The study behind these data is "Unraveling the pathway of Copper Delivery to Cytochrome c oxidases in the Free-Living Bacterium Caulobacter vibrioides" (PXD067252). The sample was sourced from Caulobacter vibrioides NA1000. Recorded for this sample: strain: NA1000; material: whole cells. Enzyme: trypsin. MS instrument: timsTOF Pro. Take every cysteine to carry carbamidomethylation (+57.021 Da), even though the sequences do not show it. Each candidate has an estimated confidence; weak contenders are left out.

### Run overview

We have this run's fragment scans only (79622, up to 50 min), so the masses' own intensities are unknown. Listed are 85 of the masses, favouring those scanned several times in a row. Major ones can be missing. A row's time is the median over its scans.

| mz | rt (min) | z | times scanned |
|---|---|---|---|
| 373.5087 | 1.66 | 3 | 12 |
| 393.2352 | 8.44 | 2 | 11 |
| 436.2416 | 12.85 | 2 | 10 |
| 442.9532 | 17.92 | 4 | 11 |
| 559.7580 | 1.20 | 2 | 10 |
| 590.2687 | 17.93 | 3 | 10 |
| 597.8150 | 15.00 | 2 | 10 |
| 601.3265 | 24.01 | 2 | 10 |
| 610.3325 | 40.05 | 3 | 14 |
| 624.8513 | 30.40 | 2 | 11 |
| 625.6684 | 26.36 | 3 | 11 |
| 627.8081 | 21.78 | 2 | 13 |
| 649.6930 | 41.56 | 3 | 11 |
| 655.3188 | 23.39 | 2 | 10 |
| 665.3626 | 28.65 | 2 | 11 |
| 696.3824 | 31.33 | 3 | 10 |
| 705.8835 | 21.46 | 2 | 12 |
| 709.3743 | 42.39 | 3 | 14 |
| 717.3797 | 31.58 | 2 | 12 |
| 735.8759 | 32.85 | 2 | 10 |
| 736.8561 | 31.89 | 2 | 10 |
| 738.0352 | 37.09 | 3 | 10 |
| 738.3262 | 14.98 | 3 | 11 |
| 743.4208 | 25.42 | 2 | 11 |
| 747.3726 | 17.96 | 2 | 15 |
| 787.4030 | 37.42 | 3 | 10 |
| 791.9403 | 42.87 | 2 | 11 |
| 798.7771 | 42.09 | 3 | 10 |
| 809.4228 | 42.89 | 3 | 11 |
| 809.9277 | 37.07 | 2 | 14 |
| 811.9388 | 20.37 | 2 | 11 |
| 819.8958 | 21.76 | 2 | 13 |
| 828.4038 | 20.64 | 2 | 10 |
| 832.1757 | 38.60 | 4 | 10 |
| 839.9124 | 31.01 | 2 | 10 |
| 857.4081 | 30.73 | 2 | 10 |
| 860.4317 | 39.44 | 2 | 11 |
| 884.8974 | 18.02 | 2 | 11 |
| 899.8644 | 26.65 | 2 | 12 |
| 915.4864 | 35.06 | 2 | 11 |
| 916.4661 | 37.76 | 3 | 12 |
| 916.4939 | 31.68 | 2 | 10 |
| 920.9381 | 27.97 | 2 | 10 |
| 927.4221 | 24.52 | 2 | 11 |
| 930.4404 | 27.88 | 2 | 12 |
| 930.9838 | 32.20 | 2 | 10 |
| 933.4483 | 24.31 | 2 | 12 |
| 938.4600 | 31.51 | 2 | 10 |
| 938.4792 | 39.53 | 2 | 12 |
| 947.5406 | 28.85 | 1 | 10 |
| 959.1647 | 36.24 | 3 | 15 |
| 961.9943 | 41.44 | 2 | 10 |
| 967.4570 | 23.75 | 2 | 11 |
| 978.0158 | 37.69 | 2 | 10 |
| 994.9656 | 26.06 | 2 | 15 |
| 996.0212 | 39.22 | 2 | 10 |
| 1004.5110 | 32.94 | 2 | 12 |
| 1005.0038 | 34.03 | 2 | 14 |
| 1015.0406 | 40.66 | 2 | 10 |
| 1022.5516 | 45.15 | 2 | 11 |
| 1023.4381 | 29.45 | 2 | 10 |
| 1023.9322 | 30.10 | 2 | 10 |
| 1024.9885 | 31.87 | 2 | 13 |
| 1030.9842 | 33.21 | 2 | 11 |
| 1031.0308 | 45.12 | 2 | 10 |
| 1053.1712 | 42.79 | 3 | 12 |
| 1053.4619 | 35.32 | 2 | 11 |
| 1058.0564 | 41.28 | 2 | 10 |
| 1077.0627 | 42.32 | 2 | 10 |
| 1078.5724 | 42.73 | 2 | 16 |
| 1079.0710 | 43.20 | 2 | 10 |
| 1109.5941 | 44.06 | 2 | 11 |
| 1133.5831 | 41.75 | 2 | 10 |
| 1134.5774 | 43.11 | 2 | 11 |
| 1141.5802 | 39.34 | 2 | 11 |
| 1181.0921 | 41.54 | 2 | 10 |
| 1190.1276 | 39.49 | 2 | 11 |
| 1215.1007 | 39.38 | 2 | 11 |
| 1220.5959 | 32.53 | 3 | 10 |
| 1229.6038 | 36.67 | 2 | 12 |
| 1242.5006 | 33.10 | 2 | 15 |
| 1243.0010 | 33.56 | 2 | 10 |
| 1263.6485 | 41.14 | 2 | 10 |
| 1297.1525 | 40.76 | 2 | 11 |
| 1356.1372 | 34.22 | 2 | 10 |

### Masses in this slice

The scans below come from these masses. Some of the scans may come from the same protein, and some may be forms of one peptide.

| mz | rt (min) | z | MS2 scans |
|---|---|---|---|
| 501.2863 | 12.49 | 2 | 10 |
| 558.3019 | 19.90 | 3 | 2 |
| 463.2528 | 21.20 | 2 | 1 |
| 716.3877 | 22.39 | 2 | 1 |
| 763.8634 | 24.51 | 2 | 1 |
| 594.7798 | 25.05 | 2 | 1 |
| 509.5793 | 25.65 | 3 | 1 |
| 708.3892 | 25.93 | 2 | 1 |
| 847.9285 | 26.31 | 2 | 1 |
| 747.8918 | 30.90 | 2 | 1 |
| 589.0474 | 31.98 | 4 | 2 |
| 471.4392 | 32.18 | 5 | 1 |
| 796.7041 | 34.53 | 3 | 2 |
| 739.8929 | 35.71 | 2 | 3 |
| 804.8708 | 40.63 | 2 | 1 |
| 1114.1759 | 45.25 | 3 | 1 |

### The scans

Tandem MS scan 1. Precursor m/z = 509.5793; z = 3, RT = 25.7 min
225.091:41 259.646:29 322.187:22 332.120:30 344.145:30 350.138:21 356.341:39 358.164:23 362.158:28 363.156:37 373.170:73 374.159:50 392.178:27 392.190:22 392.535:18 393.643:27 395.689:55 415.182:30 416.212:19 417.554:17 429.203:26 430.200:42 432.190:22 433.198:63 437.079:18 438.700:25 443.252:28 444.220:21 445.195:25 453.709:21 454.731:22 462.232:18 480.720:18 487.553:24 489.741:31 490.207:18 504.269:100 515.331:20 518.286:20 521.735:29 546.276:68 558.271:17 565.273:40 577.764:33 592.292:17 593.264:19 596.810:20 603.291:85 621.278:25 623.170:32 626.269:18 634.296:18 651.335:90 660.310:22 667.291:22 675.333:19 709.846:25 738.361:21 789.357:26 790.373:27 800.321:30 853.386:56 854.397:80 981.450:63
Fragment ions: 504.269 (y4); 651.335 (y5); 603.291 (b6); 373.170 (y3-H2O); 546.276 (b5); 981.450 (y9); 433.198 (b4); 853.386 (y7); 374.159 (y3-NH3); 344.145 (b3-H2O); 415.182 (b4-H2O); 362.158 (b3); 789.357 (b8); 438.700 (b9²⁺); 322.187 (internal HAL); 453.709 (y8-H2O²⁺); 738.361 (y6); 634.296 (y5-NH3)
Suggested sequence: SHHALGAN(deam)SFIEDK
Reliability: 98%
Source protein: Large ribosomal subunit protein bL32 (rpmF, B8GW65)

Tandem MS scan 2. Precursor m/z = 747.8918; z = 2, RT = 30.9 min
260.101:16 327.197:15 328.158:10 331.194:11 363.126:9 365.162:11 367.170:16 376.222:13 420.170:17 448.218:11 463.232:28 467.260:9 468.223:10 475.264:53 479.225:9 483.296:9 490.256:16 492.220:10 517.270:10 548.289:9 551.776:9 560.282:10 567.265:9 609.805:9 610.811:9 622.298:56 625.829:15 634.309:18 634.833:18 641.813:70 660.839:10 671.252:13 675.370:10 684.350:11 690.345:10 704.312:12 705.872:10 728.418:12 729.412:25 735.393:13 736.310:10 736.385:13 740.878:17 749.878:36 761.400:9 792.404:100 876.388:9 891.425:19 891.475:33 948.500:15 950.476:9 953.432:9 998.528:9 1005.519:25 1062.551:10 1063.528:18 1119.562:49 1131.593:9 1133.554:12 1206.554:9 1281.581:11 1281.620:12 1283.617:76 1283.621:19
Fragment ions: 792.404 (y8); 641.813 (y14²⁺); 622.298 (y6); 475.264 (y5); 1119.562 (y13); 891.475 (y9); 1005.519 (y11); 948.500 (y10); 376.222 (b3); 735.393 (y7); 560.282 (y13²⁺); 1062.551 (y12); 551.776 (y13-NH3²⁺)
Suggested sequence: LVYGGGGVGLM(ox)GATAR
Reliability: 99%
Source protein: Cytokinin riboside 5'-monophosphate phosphoribohydrolase (CCNA_01372, A0A0H3C6D2)

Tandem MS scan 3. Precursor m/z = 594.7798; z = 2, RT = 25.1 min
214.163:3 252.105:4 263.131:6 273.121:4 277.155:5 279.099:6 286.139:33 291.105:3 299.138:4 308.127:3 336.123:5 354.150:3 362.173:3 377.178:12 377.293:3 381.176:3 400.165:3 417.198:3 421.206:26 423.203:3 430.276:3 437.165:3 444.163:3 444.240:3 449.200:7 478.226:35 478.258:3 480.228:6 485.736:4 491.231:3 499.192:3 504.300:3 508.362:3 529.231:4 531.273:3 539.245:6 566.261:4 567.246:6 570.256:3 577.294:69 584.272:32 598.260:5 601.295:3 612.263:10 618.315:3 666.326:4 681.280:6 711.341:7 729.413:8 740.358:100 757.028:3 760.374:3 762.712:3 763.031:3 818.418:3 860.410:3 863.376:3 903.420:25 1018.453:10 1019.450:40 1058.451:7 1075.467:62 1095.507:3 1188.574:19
Fragment ions: 740.358 (y6); 577.294 (y5); 1075.467 (y9); 478.226 (y4); 286.139 (b3); 584.272 (a5); 421.206 (a4); 903.420 (y7); 377.178 (y3); 612.263 (b5); 1018.453 (y8); 711.341 (b6); 1058.451 (y9-NH3); 449.200 (b4); 279.099 (internal DY); 273.121 (y2-NH3); 529.231 (y9-H2O²⁺); 362.173 (y6-NH3²⁺)
Suggested sequence: IGDYYVTSDR
Reliability: 99%
Source protein: Type I restriction-modification system specificity subunit (CCNA_00657, A0A0H3C7H7)

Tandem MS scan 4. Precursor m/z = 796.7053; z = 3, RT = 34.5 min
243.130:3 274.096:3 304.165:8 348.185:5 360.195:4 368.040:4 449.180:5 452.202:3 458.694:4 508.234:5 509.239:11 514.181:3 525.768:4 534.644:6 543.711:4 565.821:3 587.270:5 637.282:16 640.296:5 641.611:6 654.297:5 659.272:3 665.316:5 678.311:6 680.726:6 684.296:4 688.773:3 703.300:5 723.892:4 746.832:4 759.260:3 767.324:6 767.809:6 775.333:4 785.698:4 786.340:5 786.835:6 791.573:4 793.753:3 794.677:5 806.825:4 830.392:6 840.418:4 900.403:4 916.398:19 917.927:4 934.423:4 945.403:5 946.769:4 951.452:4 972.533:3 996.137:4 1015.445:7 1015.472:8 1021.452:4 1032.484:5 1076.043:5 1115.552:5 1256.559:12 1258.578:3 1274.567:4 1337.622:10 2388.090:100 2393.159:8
Fragment ions: 2388.090 (p); 916.398 (y7); 1256.559 (b11-H2O); 1015.472 (y8); 304.165 (y2); 678.311 (b12-H2O²⁺); 830.392 (b7); 945.403 (b8); 587.270 (b10²⁺); 508.234 (y8²⁺); 684.296 (y5-H2O); 1274.567 (b11); 458.694 (y7²⁺)
Suggested sequence: GREQPFDDVETVVVDNM(ox)HER
Reliability: 90%
Source protein: Cytokinin riboside 5'-monophosphate phosphoribohydrolase (CCNA_01372, A0A0H3C6D2)

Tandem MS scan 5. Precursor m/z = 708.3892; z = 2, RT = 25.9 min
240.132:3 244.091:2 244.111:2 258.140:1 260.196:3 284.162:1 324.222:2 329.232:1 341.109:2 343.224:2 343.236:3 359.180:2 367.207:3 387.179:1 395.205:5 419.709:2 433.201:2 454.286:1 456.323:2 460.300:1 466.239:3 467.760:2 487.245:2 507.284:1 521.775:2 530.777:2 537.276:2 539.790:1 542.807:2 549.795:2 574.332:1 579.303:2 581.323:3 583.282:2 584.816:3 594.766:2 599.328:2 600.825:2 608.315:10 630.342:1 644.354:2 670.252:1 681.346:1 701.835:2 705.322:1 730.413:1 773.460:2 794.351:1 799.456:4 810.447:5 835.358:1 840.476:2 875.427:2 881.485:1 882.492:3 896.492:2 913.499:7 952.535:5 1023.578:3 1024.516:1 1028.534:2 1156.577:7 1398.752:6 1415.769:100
Fragment ions: 1415.769 (p); 913.499 (b8); 1156.577 (b10); 799.456 (b7); 260.196 (y2); 599.328 (y10-H2O²⁺); 521.775 (y9-NH3²⁺); 329.232 (a3); 454.286 (b4); 730.413 (y6); 1024.516 (b9-NH3)
Suggested sequence: LSRPMTINQDLK
Reliability: 90%
Source protein: Type I restriction-modification system specificity subunit (CCNA_00657, A0A0H3C7H7)

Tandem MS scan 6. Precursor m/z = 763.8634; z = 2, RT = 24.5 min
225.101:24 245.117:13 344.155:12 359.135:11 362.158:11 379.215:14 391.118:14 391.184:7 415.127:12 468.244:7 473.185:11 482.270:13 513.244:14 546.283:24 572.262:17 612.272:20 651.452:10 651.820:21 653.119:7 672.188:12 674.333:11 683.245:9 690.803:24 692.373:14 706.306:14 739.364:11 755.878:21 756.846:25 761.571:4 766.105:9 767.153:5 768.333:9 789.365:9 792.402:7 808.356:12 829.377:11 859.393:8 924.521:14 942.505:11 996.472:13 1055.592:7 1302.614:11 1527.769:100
The same neutral mass as scan 1, at another charge. Recurring here: scan 1's b3, b5 and b8.
Fragment ions: 225.101 (b2); 546.283 (b5); 690.803 (b13²⁺); 651.820 (y12²⁺); 245.117 (y2-NH3); 674.333 (b7); 1302.614 (y12); 362.158 (b3); 789.365 (b8); 391.184 (y3)
Suggested sequence: SHHALGAN(deam)SFIEDK
Reliability: 95%
Source protein: Large ribosomal subunit protein bL32 (rpmF, B8GW65)

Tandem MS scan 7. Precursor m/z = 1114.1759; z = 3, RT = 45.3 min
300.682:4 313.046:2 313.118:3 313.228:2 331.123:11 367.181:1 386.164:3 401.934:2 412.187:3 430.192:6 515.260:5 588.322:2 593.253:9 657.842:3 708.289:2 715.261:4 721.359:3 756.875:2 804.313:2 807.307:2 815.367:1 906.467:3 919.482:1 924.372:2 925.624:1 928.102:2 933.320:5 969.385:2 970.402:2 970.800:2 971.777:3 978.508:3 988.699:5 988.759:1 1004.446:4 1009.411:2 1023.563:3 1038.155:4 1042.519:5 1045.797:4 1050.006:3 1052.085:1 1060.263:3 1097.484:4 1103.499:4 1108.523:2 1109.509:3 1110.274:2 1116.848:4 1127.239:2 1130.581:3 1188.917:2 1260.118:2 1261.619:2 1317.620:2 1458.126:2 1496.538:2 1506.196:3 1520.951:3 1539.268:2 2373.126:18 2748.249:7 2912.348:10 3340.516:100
Fragment ions: 331.123 (b3); 593.253 (b5); 2748.249 (y25); 430.192 (b4); 1042.519 (y19²⁺); 515.260 (y8²⁺); 313.118 (b3-H2O); 721.359 (y12²⁺); 412.187 (b4-H2O); 804.313 (b7-H2O); 708.289 (b6); 756.875 (y13²⁺); 969.385 (b8)
Suggested sequence: DNTVYDNFGCAMAANIAAQVANPEDLM(ox)RPR
Reliability: 90%
Source protein: Pilus assembly protein CpaD (cpaD, A0A0H3CB87)

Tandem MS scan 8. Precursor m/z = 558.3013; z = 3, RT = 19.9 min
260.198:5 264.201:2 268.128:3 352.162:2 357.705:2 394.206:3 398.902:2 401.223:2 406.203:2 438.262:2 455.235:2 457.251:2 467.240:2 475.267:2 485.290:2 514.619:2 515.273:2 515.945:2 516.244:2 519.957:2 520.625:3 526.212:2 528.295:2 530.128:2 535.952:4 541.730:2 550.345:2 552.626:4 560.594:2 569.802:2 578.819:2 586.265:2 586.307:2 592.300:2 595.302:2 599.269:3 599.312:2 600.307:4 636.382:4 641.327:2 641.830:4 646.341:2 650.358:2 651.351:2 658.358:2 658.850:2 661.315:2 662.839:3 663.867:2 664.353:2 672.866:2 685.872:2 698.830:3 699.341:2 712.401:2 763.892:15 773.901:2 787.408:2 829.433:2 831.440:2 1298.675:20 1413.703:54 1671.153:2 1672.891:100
Fragment ions: 1672.891 (p); 1413.703 (b12); 1298.675 (b11); 763.892 (b13²⁺); 260.198 (y2); 600.307 (b10²⁺); 552.626 (p-NH3³⁺); 641.327 (b11-NH3²⁺); 519.957 (y13³⁺); 352.162 (internal HVD)
Suggested sequence: DTGELRRPHHVDLK
Reliability: 85%
Source protein: Large ribosomal subunit protein bL32 (rpmF, B8GW65)

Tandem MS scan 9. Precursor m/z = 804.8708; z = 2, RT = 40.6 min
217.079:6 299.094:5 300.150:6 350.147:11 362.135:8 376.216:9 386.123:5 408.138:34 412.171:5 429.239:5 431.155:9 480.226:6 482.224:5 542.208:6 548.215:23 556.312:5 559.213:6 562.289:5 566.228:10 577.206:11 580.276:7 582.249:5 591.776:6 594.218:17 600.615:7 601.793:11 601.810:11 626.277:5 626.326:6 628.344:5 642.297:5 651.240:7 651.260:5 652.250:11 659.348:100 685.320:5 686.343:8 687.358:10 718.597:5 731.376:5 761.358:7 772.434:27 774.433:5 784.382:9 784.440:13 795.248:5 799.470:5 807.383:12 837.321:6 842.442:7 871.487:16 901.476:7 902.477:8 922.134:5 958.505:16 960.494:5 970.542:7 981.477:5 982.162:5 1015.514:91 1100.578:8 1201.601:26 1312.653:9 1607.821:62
Fragment ions: 659.348 (y6); 1015.514 (y10); 408.138 (b3); 772.434 (y7); 1201.601 (y11); 594.218 (b4); 958.505 (y9); 350.147 (internal YW); 376.216 (y4); 902.477 (y8+i); 651.240 (b5); 901.476 (y8); 217.079 (a2); 562.289 (y5)
Suggested sequence: EDYWGGEIPWASAK
Reliability: 99%
Source protein: Type I restriction-modification system specificity subunit (CCNA_00657, A0A0H3C7H7)

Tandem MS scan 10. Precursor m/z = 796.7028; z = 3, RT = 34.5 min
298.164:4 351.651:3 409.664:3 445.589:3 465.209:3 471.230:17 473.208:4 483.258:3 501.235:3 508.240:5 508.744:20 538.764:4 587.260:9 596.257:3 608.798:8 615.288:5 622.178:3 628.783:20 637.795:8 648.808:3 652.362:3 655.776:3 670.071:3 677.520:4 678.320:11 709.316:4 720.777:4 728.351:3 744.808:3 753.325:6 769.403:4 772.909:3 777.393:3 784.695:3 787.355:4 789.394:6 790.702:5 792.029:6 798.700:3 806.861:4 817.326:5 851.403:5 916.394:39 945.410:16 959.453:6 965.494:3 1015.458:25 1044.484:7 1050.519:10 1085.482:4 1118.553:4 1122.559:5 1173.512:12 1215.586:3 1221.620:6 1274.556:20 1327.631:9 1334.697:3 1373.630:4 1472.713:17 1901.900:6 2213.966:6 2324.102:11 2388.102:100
The same precursor as scan 4 and at about the same time. Shared peaks include scan 4's b8, b10²⁺, b11, y7, y8 and y8²⁺.
Fragment ions: 2388.102 (p); 916.394 (y7); 1015.458 (y8); 1274.556 (b11); 628.783 (b11-H2O²⁺); 471.230 (b4); 1472.713 (b13); 945.410 (b8); 1173.512 (b10); 678.320 (b12-H2O²⁺); 587.260 (b10²⁺); 637.795 (b11²⁺); 1044.484 (b9); 2213.966 (b19); 959.453 (y16²⁺); 753.325 (y6-CH4SO); 790.702 (p-H2O³⁺); 817.326 (y6); 508.240 (y8²⁺); 1373.630 (b12); 473.208 (b8²⁺); 728.351 (b13-NH3²⁺); 777.393 (b14-H2O²⁺); 1215.586 (y10); 351.651 (y5²⁺)
Suggested sequence: GREQPFDDVETVVVDNM(ox)HER
Reliability: 99%
Source protein: Cytokinin riboside 5'-monophosphate phosphoribohydrolase (CCNA_01372, A0A0H3C6D2)

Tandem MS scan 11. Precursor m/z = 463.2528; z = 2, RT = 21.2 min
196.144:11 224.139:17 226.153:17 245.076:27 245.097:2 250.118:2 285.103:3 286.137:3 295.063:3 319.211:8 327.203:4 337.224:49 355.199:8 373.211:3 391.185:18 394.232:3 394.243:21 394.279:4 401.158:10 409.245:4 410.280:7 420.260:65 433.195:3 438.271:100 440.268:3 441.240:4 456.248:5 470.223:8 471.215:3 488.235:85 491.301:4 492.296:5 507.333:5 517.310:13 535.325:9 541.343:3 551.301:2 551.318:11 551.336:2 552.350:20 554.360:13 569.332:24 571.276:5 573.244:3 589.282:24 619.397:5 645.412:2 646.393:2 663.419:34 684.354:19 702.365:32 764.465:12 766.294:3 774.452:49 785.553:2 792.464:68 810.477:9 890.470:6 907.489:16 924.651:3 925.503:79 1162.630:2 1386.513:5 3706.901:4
Fragment ions: no ion series assigned
Suggested sequence: unknown

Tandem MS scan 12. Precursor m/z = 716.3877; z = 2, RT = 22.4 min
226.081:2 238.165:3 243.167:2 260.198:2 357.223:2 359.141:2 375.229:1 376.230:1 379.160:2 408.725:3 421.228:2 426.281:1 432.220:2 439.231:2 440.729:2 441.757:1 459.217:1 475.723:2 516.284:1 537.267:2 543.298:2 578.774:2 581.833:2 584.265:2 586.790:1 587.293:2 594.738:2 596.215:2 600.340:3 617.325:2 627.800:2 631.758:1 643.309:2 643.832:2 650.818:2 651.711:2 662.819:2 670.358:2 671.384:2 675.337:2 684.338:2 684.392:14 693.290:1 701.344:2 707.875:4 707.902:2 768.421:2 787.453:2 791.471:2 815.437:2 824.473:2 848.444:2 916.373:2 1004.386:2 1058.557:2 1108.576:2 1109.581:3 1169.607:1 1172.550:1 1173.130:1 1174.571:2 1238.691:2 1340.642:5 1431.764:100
Against scan 5, the neutral mass is about 16.00 Da heavier. The peaks in common include scan 5's y2. Moved by the same mass: scan 5's b7 to 815.437, b10 to 1172.550.
Fragment ions: 1431.764 (p); 707.875 (p-NH3²⁺); 815.437 (b7); 357.223 (b3); 243.167 (y2-NH3); 1108.576 (b10-CH4SO); 787.453 (a7); 684.338 (b6-H2O); 260.198 (y2); 617.325 (y5); 587.293 (b10²⁺+i); 375.229 (y3); 1172.550 (b10); 586.790 (b10²⁺)
Suggested sequence: LSRPM(ox)TINQDLK
Reliability: 90%
Source protein: Type I restriction-modification system specificity subunit (CCNA_00657, A0A0H3C7H7)

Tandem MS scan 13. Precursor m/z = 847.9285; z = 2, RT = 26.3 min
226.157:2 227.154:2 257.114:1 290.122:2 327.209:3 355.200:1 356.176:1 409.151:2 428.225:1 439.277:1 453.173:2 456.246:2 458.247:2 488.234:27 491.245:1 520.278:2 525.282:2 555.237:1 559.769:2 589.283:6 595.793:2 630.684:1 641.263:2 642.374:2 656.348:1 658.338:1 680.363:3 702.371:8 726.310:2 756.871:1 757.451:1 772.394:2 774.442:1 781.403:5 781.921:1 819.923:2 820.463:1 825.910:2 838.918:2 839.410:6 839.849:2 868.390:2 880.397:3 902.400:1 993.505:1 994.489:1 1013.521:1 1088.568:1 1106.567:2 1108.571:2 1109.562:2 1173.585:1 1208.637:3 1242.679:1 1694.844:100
Fragment ions: 1694.844 (p); 488.234 (y4); 702.371 (y6); 839.410 (p-NH3²⁺); 589.283 (y5); 781.403 (b14²⁺); 880.397 (b8); 595.793 (b11-NH3²⁺); 838.918 (p-H2O²⁺); 772.394 (b14-H2O²⁺); 409.151 (internal MYN); 456.246 (internal TPKE); 290.122 (b3); 1106.567 (b10); 453.173 (b4); 355.200 (internal PKE); 1242.679 (y11); 428.225 (internal NGKQ); 1088.568 (b10-H2O)
Suggested sequence: TGMYNGKQILTPKED
Reliability: 99%
Source protein: Large ribosomal subunit protein bL32 (rpmF, B8GW65)

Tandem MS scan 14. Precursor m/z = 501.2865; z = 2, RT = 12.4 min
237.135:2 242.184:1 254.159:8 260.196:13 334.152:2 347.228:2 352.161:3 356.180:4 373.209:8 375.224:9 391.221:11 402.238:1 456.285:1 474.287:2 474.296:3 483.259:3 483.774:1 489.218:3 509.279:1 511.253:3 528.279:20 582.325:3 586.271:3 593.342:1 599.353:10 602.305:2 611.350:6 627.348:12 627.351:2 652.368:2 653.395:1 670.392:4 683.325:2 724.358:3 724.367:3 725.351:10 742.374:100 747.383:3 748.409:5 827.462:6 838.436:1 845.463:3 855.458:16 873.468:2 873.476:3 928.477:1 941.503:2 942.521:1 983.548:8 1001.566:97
Compared with scan 8, the neutral mass is about 671.32 Da lighter. Shared peaks include that scan's y2. Shifted by that mass: scan 8's b11 to 627.348 (b5 here), b12 to 742.374 (b6 here).
Fragment ions: 742.374 (b6); 1001.566 (p); 528.279 (b4); 855.458 (b7); 260.196 (y2); 627.348 (b5); 391.221 (b3); 599.353 (a5); 725.351 (b6-NH3); 375.224 (y3); 373.209 (b3-H2O); 254.159 (b2); 827.462 (a7); 611.350 (y5); 748.409 (y6); 586.271 (internal PHHVD); 474.296 (y4); 845.463 (y7); 724.367 (b6-H2O); 352.161 (internal HVD); 511.253 (b4-NH3); 489.218 (internal HHVD); 237.135 (b2-NH3); 838.436 (b7-NH3); 593.342 (y5-H2O); 456.285 (y4-H2O)
Suggested sequence: RPHHVDLK
Reliability: 99%
Source protein: Large ribosomal subunit protein bL32 (rpmF, B8GW65)

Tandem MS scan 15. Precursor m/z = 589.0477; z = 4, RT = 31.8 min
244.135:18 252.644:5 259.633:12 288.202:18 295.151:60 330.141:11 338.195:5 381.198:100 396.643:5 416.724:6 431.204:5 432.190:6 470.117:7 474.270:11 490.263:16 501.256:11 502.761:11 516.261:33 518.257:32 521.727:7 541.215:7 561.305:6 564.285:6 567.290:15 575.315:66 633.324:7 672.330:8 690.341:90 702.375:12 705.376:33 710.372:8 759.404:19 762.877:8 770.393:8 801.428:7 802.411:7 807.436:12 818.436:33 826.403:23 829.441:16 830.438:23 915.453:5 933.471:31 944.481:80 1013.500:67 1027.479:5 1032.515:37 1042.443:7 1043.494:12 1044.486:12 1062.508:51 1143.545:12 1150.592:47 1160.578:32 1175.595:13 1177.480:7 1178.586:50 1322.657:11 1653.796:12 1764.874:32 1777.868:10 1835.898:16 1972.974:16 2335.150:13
Fragment ions: 381.198 (b3); 690.341 (y6); 944.481 (b9); 1013.500 (b10-H2O); 575.315 (y5); 295.151 (b5²⁺); 1062.508 (y9); 1178.586 (b11); 1150.592 (a11); 516.261 (b10²⁺); 818.436 (y7); 1160.578 (b11-H2O); 1764.874 (y16); 518.257 (b4); 933.471 (y8); 826.403 (y15²⁺); 830.438 (b8); 759.404 (b7); 288.202 (y2); 1972.974 (y18); 490.263 (a4); 1835.898 (y17); 1175.595 (y10); 1044.486 (y9-H2O); 259.633 (b4²⁺); 702.375 (b6); 1322.657 (y11); 474.270 (y4); 330.141 (internal GANS); 672.330 (y6-H2O); 915.453 (y8-H2O)
Suggested sequence: RSHHALGANSFIEDKDTGELR
Reliability: 99%
Source protein: Large ribosomal subunit protein bL32 (rpmF, B8GW65)

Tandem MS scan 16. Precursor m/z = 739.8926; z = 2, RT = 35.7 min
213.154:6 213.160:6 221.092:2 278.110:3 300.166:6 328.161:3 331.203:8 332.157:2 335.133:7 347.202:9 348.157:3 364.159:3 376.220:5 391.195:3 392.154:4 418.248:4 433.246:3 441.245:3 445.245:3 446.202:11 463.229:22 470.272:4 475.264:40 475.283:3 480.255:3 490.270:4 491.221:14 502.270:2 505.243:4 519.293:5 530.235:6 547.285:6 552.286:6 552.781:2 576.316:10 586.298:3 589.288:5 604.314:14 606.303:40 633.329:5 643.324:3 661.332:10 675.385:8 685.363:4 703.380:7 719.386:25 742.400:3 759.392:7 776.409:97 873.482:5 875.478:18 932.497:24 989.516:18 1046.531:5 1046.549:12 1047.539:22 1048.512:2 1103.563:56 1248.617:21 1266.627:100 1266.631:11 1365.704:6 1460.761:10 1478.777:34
Against scan 2, the neutral mass is about 16.00 Da lighter. The peaks in common include scan 2's b3 and y5. Shifted by that mass: that scan's y6 to 606.303, y7 to 719.386, y8 to 776.409, y9 to 875.478, y10 to 932.497.
Fragment ions: 1266.627 (y14); 776.409 (y8); 1103.563 (y13); 606.303 (y6); 475.264 (y5); 1478.777 (p); 719.386 (y7); 932.497 (y10); 1248.617 (y14-H2O); 875.478 (y9); 989.516 (y11); 604.314 (b7); 1046.549 (y12); 576.316 (a7); 347.202 (y3); 675.385 (a8); 759.392 (y8-NH3); 703.380 (b8); 335.133 (internal YGGG); 1365.704 (y15); 213.160 (b2); 547.285 (b6); 552.286 (y13²⁺); 376.220 (b3); 519.293 (a6); 873.482 (b10); 418.248 (y4); 490.270 (b5); 685.363 (b8-H2O); 742.400 (b9-H2O); 433.246 (b4); 586.298 (b7-H2O); 221.092 (internal YG)
Suggested sequence: LVYGGGGVGLMGATAR
Reliability: 99%
Source protein: Cytokinin riboside 5'-monophosphate phosphoribohydrolase (CCNA_01372, A0A0H3C6D2)

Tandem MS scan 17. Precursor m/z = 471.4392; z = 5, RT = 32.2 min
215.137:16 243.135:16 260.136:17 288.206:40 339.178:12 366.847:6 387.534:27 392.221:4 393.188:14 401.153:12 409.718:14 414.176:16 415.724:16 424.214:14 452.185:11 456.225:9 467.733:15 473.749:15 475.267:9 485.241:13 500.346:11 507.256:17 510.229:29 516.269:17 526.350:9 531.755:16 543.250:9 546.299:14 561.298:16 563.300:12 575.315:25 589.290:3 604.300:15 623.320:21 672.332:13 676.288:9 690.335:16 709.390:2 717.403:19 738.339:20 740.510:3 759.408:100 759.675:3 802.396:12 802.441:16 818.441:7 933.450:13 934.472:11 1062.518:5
Same neutral mass as scan 15, at another charge and at about the same time. Shared peaks include scan 15's b7, b10²⁺, y2, y5, y6, y7, y8 and y9.
Fragment ions: 759.408 (b7); 288.206 (y2); 575.315 (y5); 516.269 (b10²⁺); 507.256 (b10-H2O²⁺); 690.335 (y6); 531.755 (y9²⁺); 415.724 (b8²⁺); 561.298 (a5); 409.718 (y7²⁺); 672.332 (y6-H2O); 933.450 (y8); 818.441 (y7); 1062.518 (y9); 589.290 (b5)
Suggested sequence: RSHHALGANSFIEDKDTGELR
Reliability: 99%
Source protein: Large ribosomal subunit protein bL32 (rpmF, B8GW65)

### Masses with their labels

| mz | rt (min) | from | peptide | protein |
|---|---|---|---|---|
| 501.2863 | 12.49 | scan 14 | RPHHVDLK | rpmF |
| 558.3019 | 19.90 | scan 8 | DTGELRRPHHVDLK | rpmF |
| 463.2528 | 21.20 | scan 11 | no label | - |
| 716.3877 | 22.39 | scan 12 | LSRPM(ox)TINQDLK | Type I restriction-modification system specificity subunit (A0A0H3C7H7) |
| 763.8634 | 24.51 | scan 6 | SHHALGAN(deam)SFIEDK | rpmF |
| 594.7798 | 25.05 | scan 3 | IGDYYVTSDR | Type I restriction-modification system specificity subunit (A0A0H3C7H7) |
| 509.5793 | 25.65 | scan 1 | SHHALGAN(deam)SFIEDK | rpmF |
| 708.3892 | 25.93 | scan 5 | LSRPMTINQDLK | Type I restriction-modification system specificity subunit (A0A0H3C7H7) |
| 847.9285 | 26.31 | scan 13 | TGMYNGKQILTPKED | rpmF |
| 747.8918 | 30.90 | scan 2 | LVYGGGGVGLM(ox)GATAR | Cytokinin riboside 5'-monophosphate phosphoribohydrolase (A0A0H3C6D2) |
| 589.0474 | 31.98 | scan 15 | RSHHALGANSFIEDKDTGELR | rpmF |
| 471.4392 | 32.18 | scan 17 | RSHHALGANSFIEDKDTGELR | rpmF |
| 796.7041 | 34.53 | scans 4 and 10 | GREQPFDDVETVVVDNM(ox)HER | Cytokinin riboside 5'-monophosphate phosphoribohydrolase (A0A0H3C6D2) |
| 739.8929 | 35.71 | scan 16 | LVYGGGGVGLMGATAR | Cytokinin riboside 5'-monophosphate phosphoribohydrolase (A0A0H3C6D2) |
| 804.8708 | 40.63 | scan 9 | EDYWGGEIPWASAK | Type I restriction-modification system specificity subunit (A0A0H3C7H7) |
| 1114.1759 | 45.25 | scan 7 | DNTVYDNFGCAMAANIAAQVANPEDLM(ox)RPR | cpaD |

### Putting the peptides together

- Scans 1, 6, 8, 13, 14, 15 and 17: 5 peptides of Large ribosomal subunit protein bL32 (rpmF, B8GW65). These scans cover residues 17-60 of its 60 residues.
- Scans 2, 4, 10 and 16: 2 peptides of Cytokinin riboside 5'-monophosphate phosphoribohydrolase (CCNA_01372, A0A0H3C6D2). These scans cover residues 43-58 and 77-96 of its 202 residues.
- Scans 3, 5, 9 and 12: 3 peptides of Type I restriction-modification system specificity subunit (CCNA_00657, A0A0H3C7H7). These scans cover residues 46-59, 109-120 and 287-296 of its 450 residues.